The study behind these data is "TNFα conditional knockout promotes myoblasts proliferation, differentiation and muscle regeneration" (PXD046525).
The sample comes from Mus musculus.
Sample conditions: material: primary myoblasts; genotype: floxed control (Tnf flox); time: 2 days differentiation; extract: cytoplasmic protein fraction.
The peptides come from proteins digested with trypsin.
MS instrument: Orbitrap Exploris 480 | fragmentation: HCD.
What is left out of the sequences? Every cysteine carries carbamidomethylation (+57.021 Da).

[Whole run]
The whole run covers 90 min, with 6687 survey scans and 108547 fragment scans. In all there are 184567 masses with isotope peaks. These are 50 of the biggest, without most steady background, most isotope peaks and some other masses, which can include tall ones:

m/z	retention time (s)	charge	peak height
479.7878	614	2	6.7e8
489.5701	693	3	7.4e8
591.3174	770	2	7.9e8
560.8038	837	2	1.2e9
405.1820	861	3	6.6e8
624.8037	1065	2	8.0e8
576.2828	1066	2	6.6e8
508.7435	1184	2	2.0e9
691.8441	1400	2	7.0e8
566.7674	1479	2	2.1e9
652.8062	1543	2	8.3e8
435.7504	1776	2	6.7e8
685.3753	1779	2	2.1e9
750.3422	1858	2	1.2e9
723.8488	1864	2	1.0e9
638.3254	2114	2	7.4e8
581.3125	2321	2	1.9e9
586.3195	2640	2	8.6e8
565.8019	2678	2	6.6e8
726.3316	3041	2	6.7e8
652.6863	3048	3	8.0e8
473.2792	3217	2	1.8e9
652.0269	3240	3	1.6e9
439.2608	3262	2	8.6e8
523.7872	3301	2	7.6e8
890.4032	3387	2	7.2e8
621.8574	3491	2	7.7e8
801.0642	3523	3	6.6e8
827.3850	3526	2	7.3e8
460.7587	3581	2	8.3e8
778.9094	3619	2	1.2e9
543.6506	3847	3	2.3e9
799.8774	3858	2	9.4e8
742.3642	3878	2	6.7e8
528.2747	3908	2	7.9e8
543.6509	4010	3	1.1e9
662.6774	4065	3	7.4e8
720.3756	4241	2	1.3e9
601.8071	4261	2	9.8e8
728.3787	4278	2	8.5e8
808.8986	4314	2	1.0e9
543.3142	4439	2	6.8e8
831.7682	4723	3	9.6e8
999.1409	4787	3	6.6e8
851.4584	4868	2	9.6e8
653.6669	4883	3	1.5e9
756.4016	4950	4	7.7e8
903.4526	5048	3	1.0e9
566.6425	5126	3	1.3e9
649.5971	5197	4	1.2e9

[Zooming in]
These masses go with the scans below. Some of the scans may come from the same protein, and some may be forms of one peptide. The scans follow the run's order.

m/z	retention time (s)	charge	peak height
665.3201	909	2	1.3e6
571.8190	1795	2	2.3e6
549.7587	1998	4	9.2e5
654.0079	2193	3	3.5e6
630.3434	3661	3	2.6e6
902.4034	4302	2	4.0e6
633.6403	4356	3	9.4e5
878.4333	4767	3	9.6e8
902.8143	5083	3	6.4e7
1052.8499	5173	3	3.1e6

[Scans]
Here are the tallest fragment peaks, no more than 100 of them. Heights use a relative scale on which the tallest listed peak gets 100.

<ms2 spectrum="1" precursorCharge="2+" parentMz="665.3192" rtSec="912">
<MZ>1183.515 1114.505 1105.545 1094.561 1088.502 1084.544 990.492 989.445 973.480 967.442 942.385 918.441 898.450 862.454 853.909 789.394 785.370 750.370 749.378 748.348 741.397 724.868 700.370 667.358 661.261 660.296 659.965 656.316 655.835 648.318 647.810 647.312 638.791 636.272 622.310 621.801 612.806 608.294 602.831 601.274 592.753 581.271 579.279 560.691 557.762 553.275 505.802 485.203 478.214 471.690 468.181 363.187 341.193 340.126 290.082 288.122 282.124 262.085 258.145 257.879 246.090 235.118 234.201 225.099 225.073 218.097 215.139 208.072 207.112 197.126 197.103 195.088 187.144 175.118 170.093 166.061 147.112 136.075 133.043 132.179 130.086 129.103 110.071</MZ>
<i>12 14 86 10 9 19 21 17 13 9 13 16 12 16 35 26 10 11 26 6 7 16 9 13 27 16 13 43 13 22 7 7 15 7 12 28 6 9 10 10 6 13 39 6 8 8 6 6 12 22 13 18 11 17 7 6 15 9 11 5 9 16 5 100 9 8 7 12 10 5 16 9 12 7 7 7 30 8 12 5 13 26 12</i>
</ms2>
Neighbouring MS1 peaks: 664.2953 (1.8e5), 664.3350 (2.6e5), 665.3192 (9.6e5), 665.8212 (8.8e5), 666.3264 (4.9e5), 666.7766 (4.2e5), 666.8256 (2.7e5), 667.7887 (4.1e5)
Matched peaks: 225.099 [b2+]; 1105.545 [y10+]; 656.316 [prec-H2O++]; 147.112 [y1+]; 621.801 [y11++]; 749.378 [y7+]; 129.103 [y1-H2O+]; 648.318 [y6+]; 990.492 [y9+]; 363.187 [y3+]; 340.126 [b3+]; 862.454 [y8+]; 197.103 [a2+]; 468.181 [b4+]; 130.086 [y1-NH3+]; 581.271 [b5+]; 973.480 [y9-NH3+]; 187.144 [internal LT-CO]; 110.071 [imm(H)]; 478.214 [y4+]; 1183.515 [b11+]; 258.145 [y2-H2O+]; 967.442 [b9+]; 1088.502 [y10-NH3+]; 553.275 [y10++]; 215.139 [internal LT]; 612.806 [y11-H2O++]; 197.126 [internal LT-H2O]
Best match: SHDQLTGLDSEK, 99%

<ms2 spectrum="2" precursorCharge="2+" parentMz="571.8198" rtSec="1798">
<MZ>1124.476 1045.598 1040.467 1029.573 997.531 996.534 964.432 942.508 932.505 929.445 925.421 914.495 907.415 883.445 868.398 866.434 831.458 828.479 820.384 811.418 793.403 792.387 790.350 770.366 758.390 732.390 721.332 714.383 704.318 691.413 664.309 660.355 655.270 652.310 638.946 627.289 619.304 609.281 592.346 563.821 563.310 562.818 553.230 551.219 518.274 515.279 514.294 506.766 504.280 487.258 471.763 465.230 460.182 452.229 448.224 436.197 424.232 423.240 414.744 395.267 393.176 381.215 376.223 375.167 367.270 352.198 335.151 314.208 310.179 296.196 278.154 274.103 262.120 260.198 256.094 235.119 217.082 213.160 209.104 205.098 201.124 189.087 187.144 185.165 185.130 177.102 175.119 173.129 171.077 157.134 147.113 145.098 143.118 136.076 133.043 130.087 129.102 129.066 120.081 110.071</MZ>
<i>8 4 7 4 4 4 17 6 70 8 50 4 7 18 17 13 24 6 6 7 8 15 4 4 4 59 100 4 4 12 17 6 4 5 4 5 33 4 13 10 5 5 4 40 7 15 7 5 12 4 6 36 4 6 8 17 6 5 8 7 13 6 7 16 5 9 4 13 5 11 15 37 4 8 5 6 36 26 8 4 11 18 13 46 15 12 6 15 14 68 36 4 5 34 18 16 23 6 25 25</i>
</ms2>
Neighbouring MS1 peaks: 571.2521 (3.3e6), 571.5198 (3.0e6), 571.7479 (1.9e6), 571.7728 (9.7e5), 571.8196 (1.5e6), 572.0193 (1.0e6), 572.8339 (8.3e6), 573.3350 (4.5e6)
Matched peaks: 147.113 [y1+]; 110.071 [imm(H)]; 120.081 [imm(F)]; 129.102 [y1-H2O+]; 883.445 [b8+]; 130.087 [y1-NH3+]; 173.129 [a2+]; 515.279 [y9++]; 314.208 [y3-NH3+]; 592.346 [y5+]; 691.413 [y6+]; 201.124 [b2+]; 260.198 [y2+]; 414.744 [y7++]; 424.232 [a4+]; 452.229 [b4+]; 828.479 [y7+]; 471.763 [y8++]; 942.508 [y8+]; 563.310 [prec-NH3++]; 506.766 [y9-NH3++]; 562.818 [prec-H2O++]; 997.531 [b9+ M+1]; 996.534 [b9+]
Best match: LSNHVFNALK, 99%
Looks chimeric with: TDGFGIDTCR/2 at m/z 571.25, with 175.119 [y1+]; 217.082 [b2+]; 274.103 [b3+]; 335.151 [y2+]; 436.197 [y3+]; 664.309 [y5+]; 721.332 [y6+]; 868.398 [y7+]; 925.421 [y8+]

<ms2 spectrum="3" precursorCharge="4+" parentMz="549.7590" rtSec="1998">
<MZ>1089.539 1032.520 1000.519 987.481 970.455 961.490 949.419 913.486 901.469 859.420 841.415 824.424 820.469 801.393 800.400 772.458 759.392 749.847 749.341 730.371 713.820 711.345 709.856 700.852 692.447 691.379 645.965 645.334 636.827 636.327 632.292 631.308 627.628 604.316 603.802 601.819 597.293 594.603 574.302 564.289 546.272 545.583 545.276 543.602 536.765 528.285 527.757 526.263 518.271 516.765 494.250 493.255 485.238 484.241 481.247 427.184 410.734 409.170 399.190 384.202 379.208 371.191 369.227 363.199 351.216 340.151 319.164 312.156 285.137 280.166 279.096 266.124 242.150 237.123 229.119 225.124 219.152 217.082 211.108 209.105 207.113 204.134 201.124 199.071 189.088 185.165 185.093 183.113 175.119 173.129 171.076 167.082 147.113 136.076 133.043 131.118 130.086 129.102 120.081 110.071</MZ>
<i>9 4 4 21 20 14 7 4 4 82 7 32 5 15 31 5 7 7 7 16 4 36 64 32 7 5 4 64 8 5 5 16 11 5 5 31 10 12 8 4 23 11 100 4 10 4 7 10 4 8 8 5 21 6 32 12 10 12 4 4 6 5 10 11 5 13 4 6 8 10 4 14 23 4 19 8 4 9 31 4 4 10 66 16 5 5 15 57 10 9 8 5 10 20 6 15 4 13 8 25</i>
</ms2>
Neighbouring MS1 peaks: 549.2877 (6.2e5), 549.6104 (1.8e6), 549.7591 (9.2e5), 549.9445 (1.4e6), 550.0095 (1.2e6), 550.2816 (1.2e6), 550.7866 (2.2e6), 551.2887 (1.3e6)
Matched peaks: 110.071 [imm(H)]; 136.076 [imm(Y)]; 199.071 [b2-H2O+]; 129.102 [y1-H2O+]; 594.603 [y16+++]; 545.583 [y15+++]; 627.628 [y17+++]; 147.113 [y1+]; 204.134 [y2+]; 217.082 [b2+]; 120.081 [imm(F)]; 749.847 [y14++ M+1]; 749.341 [y14++]; 949.419 [y8+]; 189.088 [a2+]; 632.292 [y12++]; 713.820 [y13++]; 130.086 [y1-NH3+]; 319.164 [y3+]
Best match: ESVVFHAYGGSLEDEKEDGK, 90%
Looks chimeric with: EVESIGAHLNAYSTR/3 at m/z 549.61, with 175.119 [y1+]; 229.119 [b2+]; 363.199 [y3+]; 526.263 [y4+]; 711.345 [y6+]; 824.424 [y7+]; 961.490 [y8+]; 1032.520 [y9+]; 1089.539 [y10+]

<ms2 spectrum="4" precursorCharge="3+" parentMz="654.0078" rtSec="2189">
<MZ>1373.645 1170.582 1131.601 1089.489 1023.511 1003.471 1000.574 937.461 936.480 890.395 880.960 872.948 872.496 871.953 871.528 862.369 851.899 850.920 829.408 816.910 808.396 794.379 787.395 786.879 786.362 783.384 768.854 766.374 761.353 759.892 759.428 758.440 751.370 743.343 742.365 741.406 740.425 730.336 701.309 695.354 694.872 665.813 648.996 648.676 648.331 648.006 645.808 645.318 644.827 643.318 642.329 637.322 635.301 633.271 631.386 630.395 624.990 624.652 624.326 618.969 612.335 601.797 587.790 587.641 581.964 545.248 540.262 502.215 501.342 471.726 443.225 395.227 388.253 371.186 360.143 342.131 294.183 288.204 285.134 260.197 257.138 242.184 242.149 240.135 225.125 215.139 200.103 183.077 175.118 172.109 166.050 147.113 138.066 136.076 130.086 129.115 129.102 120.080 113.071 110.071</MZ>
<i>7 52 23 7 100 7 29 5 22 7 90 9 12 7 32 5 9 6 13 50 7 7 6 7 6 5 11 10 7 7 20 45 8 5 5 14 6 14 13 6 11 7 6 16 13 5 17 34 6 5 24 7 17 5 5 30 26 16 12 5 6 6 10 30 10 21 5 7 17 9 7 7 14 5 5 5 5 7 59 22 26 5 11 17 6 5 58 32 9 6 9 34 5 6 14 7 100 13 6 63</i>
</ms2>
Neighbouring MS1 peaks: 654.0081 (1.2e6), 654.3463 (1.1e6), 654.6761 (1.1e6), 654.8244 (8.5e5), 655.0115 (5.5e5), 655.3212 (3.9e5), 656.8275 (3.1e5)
Matched peaks: 129.102 [y1-H2O+]; 880.960 [y14++]; 200.103 [b2+]; 816.910 [y13++]; 758.440 [y6+]; 147.113 [y1+]; 871.528 [y7+]; 183.077 [b2-NH3+]; 587.641 [y14+++]; 1000.574 [y8+]; 1131.601 [y9+]; 260.197 [y2+]; 936.480 [y15-NH3++]; 545.248 [b9++]; 501.342 [y4+]; 130.086 [y1-NH3+]; 388.253 [y3+]; 741.406 [y6-NH3+]; 730.336 [b12++]; 701.309 [b6+]; 829.408 [b7+]; 648.331 [prec-NH3+++]; 694.872 [y11++]; 471.726 [b8-H2O++]; 665.813 [b11++]; 871.953 [y14-H2O++]; 443.225 [b4+]; 1089.489 [b9+]; 786.879 [b13++]; 808.396 [y13-NH3++]; 502.215 [internal KDEE]; 850.920 [b14++]; 601.797 [b10++]; 740.425 [y6-H2O+]; 172.109 [a2+]; 242.184 [y2-H2O+]; 648.006 [prec-H2O+++]
Best match: AQKDEEKMEIQEIQLK, 99%

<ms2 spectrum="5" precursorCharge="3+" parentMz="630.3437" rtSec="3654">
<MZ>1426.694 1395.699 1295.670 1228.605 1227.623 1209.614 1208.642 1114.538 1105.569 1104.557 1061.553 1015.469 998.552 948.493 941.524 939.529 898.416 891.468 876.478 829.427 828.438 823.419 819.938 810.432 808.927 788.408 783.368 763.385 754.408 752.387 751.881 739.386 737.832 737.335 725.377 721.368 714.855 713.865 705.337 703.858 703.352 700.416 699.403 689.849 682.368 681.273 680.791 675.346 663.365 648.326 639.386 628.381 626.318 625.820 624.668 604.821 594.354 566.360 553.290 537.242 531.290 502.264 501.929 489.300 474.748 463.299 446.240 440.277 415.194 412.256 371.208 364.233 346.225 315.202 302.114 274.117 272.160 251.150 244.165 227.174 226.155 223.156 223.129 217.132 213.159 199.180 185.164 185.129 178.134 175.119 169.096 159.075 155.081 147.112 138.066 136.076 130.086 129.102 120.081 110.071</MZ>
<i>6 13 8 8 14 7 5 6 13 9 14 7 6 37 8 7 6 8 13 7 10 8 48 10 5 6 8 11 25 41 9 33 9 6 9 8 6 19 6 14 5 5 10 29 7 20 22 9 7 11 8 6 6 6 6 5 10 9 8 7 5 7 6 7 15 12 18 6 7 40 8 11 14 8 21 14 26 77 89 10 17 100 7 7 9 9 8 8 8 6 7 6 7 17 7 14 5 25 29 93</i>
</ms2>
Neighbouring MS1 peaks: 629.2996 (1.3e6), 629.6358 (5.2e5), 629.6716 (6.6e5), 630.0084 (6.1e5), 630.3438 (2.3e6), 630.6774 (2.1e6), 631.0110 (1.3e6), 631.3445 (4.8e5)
Matched peaks: 223.156 [a2+]; 110.071 [imm(H)]; 244.165 [y2+]; 251.150 [b2+]; 819.938 [y15++]; 412.256 [y4+]; 948.493 [y9+]; 739.386 [b13++]; 689.849 [b12++]; 120.081 [imm(F)]; 754.408 [y7+]; 129.102 [y1-H2O+]; 713.865 [y13++]; 446.240 [y8++]; 147.112 [y1+]; 226.155 [y2-H2O+]; 474.748 [y9++]; 346.225 [b3-H2O+]; 1061.553 [y10+]; 876.478 [y16++]; 463.299 [b4+]; 763.385 [y14++]; 364.233 [b3+]; 810.432 [b7-H2O+]; 828.438 [b7+]; 227.174 [internal IL]; 594.354 [b5+]; 199.180 [internal IL-CO]; 213.159 [internal LV]; 315.202 [y3+]; 823.419 [b15++]; 185.164 [internal LV-CO]; 639.386 [y6+]; 1295.670 [y12+]; 891.468 [y8+]; 941.524 [b8+]; 663.365 [b6-H2O+]; 169.096 [internal PA]; 1426.694 [y13+]; 626.318 [b11++ M+1]; 998.552 [b9+]; 705.337 [y13-NH3++]; 625.820 [b11++]; 624.668 [prec-NH3+++]; 130.086 [y1-NH3+]; 604.821 [y11++]; 531.290 [y10++]; 1208.642 [y11+]
Best match: HILVMSFIGHDQVPAPK, 99%

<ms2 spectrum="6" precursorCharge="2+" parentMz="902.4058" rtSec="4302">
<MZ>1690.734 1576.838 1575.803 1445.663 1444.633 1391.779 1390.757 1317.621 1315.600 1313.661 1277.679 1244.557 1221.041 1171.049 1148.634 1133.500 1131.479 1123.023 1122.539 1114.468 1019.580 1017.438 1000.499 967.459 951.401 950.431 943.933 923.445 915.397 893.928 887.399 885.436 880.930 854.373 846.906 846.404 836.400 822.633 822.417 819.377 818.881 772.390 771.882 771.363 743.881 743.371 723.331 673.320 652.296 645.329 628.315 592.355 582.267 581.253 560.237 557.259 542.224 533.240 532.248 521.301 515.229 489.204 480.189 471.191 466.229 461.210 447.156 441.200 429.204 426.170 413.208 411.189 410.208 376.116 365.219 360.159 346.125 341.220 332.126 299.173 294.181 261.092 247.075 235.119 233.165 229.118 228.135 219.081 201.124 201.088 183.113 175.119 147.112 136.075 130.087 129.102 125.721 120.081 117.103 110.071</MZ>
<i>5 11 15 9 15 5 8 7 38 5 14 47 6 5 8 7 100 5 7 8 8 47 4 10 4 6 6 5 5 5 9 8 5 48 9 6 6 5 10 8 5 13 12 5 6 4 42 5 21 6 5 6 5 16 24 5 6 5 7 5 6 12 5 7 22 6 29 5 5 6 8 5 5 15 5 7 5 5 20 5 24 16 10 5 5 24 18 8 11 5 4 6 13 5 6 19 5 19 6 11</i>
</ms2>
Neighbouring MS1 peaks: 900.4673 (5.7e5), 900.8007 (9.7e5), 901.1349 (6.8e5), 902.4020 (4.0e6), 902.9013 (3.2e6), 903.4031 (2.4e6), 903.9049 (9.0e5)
Matched peaks: none
Best match: none found
Several fragments fit a peptide of similar m/z: LNMEAINYMAADGDFK/2 at m/z 901.91, with 147.112 [y1+]; 228.135 [b2+]; 294.181 [y2+]; 466.229 [y4+]; 581.253 [y5+]; 652.296 [y6+]; 723.331 [y7+]; 854.373 [y8+]; 1017.438 [y9+]; 1131.479 [y10+]; 1244.557 [y11+]; 1315.600 [y12+]; 1444.633 [y13+]

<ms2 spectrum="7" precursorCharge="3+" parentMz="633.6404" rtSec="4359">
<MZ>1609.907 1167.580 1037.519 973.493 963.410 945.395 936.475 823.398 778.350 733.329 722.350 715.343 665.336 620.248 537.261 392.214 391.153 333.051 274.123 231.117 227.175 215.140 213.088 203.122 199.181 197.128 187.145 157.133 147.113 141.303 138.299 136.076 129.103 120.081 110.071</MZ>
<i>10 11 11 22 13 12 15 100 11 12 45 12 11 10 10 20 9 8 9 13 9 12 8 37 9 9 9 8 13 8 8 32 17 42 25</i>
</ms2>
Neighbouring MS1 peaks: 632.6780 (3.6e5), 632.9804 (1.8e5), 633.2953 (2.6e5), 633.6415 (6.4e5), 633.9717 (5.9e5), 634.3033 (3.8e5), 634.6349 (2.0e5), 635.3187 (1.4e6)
Matched peaks: 823.398 [y8+]; 722.350 [y7+]; 203.122 [a2+]; 392.214 [y4+]; 129.103 [y1-H2O+]; 936.475 [y9+]; 963.410 [b9+]; 147.113 [y1+]; 231.117 [b2+]; 215.140 [internal TI]; 733.329 [b7+]; 665.336 [y6+]; 1037.519 [y10+]; 620.248 [b6+]; 197.128 [internal TI-H2O]; 187.145 [internal TI-CO]; 274.123 [internal CI]
Best match: MVNSGMLETITGCISTGK, 99%

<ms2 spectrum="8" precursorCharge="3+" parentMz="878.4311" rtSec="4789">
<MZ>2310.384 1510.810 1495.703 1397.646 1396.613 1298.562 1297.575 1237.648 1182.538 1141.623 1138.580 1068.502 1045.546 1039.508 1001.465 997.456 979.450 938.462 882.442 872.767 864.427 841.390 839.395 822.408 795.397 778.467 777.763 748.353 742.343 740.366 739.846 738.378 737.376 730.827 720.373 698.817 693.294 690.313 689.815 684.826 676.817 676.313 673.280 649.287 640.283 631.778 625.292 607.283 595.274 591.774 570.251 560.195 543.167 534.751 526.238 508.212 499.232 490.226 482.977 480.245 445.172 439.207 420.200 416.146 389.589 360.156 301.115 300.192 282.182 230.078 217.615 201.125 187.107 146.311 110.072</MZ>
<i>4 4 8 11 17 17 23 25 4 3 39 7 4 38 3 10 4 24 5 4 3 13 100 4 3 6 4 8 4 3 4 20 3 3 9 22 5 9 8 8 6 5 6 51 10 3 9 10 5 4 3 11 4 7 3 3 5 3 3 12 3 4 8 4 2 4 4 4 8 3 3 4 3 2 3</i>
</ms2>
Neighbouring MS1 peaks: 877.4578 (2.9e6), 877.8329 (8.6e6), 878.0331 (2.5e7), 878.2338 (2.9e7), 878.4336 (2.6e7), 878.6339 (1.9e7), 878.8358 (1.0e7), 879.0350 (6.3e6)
Matched peaks: 839.395 [y7+]; 649.287 [b13++]; 1138.580 [y10+]; 1039.508 [y9+]; 1237.648 [y11+]; 938.462 [y8+]; 1297.575 [b13+]; 698.817 [b14++]; 738.378 [b7+]; 480.245 [y4+]; 640.283 [b13-H2O++]; 997.456 [b10+]; 607.283 [b6-H2O+]; 625.292 [b6+]; 690.313 [b14-NH3++]; 720.373 [b7-H2O+]; 689.815 [b14-H2O++]; 282.182 [internal SVL-H2O]; 748.353 [b15++]; 420.200 [y7++]; 1495.703 [b15+]; 1068.502 [b11+]; 534.751 [b11++]; 499.232 [b10++]; 882.442 [b9+]; 595.274 [y5+]; 739.846 [b15-NH3++]; 201.125 [internal VT]; 1182.538 [b12+]; 301.115 [internal DAN]; 591.774 [b12++]; 300.192 [internal SVL]; 360.156 [internal PFD]; 742.343 [y6+]; 979.450 [b10-H2O+]; 795.397 [b8+]; 230.078 [internal ND]; 508.212 [b5-H2O+]; 490.226 [b10-H2O++]; 864.427 [b9-H2O+]; 110.072 [imm(H)]; 187.107 [internal SV]
Best match: ETAHSVLGSDANDVVVTVPFDFGEK, 99%

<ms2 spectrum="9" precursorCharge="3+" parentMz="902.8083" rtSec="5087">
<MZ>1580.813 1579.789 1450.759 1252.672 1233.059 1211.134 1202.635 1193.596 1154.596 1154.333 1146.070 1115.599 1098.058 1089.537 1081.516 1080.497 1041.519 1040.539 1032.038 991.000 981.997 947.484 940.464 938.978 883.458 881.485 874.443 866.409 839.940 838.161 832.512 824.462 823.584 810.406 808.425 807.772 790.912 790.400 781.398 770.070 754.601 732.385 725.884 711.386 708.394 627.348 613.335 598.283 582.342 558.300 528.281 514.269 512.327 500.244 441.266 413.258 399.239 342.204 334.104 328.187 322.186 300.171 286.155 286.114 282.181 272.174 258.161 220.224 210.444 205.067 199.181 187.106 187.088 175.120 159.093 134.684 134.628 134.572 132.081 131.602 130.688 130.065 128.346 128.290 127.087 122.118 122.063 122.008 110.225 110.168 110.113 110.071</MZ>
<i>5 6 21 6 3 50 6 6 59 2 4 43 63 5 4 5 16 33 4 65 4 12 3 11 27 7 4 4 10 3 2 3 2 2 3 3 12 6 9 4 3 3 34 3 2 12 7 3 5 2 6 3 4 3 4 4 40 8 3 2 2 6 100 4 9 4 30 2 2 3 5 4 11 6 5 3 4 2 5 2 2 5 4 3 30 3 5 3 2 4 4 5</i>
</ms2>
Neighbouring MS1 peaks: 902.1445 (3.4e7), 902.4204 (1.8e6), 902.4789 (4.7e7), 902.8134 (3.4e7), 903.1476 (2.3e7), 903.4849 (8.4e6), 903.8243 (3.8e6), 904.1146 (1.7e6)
Matched peaks: 286.155 [b2+]; 991.000 [y17++]; 1098.058 [y19++]; 1154.596 [y20++]; 1211.134 [y21++]; 1115.599 [y9+]; 399.239 [b3+]; 725.884 [y12++]; 1040.539 [y18++]; 258.161 [a2+]; 883.458 [y15++]; 1450.759 [y12+]; 627.348 [b5+]; 947.484 [y16++]; 938.978 [y16-NH3++]; 839.940 [y14++]; 781.398 [y13-H2O++]; 342.204 [internal LID]; 881.485 [y7+]; 1202.635 [y21-NH3++]; 1579.789 [y13+]; 175.120 [y1+]; 300.171 [internal WL]; 790.400 [y13++]; 1252.672 [y10+]; 528.281 [internal WLID]; 1089.537 [y19-NH3++]; 159.093 [imm(W)]; 110.071 [imm(H)]; 582.342 [y4+]; 512.327 [b4+]; 1146.070 [y20-NH3++]; 413.258 [internal WLI]; 981.997 [y17-H2O++]; 874.443 [y15-H2O++]; 1032.038 [y18-NH3++]; 187.106 [internal VS]; 272.174 [internal WL-CO]; 824.462 [y6+]; 711.386 [y5+]; 322.186 [y2+]; 558.300 [y9++]; 328.187 [internal IDV]
Best match: VWLIDVSQSVEPTHPHGLEFLFR, 99%

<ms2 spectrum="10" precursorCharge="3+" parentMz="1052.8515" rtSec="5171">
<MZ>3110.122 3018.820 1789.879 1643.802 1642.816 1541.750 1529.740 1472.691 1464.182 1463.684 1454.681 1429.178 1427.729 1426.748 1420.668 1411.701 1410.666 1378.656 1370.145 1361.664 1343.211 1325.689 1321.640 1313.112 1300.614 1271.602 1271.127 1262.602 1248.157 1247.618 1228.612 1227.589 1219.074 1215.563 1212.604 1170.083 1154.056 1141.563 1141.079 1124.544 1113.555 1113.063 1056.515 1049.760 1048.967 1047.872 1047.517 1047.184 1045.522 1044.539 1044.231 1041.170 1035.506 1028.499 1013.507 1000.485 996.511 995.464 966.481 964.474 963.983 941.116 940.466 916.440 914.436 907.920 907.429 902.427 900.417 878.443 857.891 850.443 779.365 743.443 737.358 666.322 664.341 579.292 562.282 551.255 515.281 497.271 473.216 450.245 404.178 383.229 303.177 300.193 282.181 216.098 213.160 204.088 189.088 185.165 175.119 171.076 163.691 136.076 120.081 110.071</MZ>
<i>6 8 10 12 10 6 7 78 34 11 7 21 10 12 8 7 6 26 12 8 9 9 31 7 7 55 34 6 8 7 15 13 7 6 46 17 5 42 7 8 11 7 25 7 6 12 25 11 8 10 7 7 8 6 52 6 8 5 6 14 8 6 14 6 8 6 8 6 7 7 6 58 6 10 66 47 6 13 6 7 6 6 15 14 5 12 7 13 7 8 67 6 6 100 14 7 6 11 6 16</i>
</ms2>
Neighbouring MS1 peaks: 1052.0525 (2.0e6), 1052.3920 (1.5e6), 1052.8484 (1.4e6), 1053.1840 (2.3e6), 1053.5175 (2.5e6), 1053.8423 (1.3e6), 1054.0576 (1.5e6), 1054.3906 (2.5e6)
Matched peaks: 185.165 [a2+]; 1472.691 [y27++]; 213.160 [b2+]; 737.358 [y6+]; 850.443 [y7+]; 1013.507 [y8+]; 666.322 [y5+]; 1212.604 [y10+]; 1141.563 [y9+]; 1464.182 [y27-NH3++]; 1321.640 [y24++]; 1378.656 [y25++]; 1047.517 [y19-H2O++]; 1056.515 [y19++]; 1429.178 [y26++]; 1170.083 [y21++]; 110.071 [imm(H)]; 175.119 [y1+]; 450.245 [y3+]; 300.193 [b3+]; 579.292 [y4+]; 1227.589 [y22++]; 1426.748 [y12+]; 1370.145 [y25-NH3++]; 383.229 [b4-H2O+]; 1463.684 [y27-H2O++]; 1113.555 [y20++ M+1]; 1047.184 [prec-NH3+++]; 136.076 [imm(Y)]; 1642.816 [y14+]; 1789.879 [y15+]; 1325.689 [y11+]; 1420.668 [y26-NH3++]; 907.429 [b18-H2O++]; 1045.522 [b10+]; 914.436 [b9-H2O+]; 216.098 [internal TN]; 963.983 [y16++]; 1124.544 [y9-NH3+]; 1113.063 [y20++]; 1219.074 [y22-NH3++]; 1313.112 [y24-NH3++]; 303.177 [y2+]; 282.181 [b3-H2O+]; 171.076 [internal ST-H2O]; 562.282 [y9-H2O++]; 1541.750 [y13+]; 189.088 [internal ST]; 916.440 [b18++]; 120.081 [imm(F)]; 1262.602 [y23-NH3++]; 1028.499 [b10-NH3+]; 497.271 [b5-H2O+]; 515.281 [b5+]; 907.920 [b18-NH3++]; 404.178 [internal STNT]; 1154.056 [b22++]
Best match: VLSTNTSDNIGGAHFTDTLAQYLASEFQR, 99%

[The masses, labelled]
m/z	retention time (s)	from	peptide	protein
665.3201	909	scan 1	SHDQLTGLDSEK	Kif1c
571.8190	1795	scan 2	LSNHVFNALK	Riok3
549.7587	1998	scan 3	ESVVFHAYGGSLEDEKEDGK	Riok3
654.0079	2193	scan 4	AQKDEEKMEIQEIQLK	Tpm1
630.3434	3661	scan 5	HILVMSFIGHDQVPAPK	Riok3
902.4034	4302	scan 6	not assigned	-
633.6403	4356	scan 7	MVNSGMLETITGCISTGK	Riok3
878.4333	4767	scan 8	ETAHSVLGSDANDVVVTVPFDFGEK	Hspa14
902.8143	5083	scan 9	VWLIDVSQSVEPTHPHGLEFLFR	Riok3
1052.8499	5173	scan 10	VLSTNTSDNIGGAHFTDTLAQYLASEFQR	Hspa14

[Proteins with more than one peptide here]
- Scans 2, 3, 5, 7 and 9: 5 peptides of Serine/threonine-protein kinase RIO3 (Riok3, Q9DBU3). These scans cover residues 198-207, 244-281, 355-371 and 419-441 of its 519 residues.
- Scans 8 and 10: 2 peptides of Heat shock 70 kDa protein 14 (Hspa14, Q99M31). These scans cover residues 126-150 and 217-245 of its 509 residues.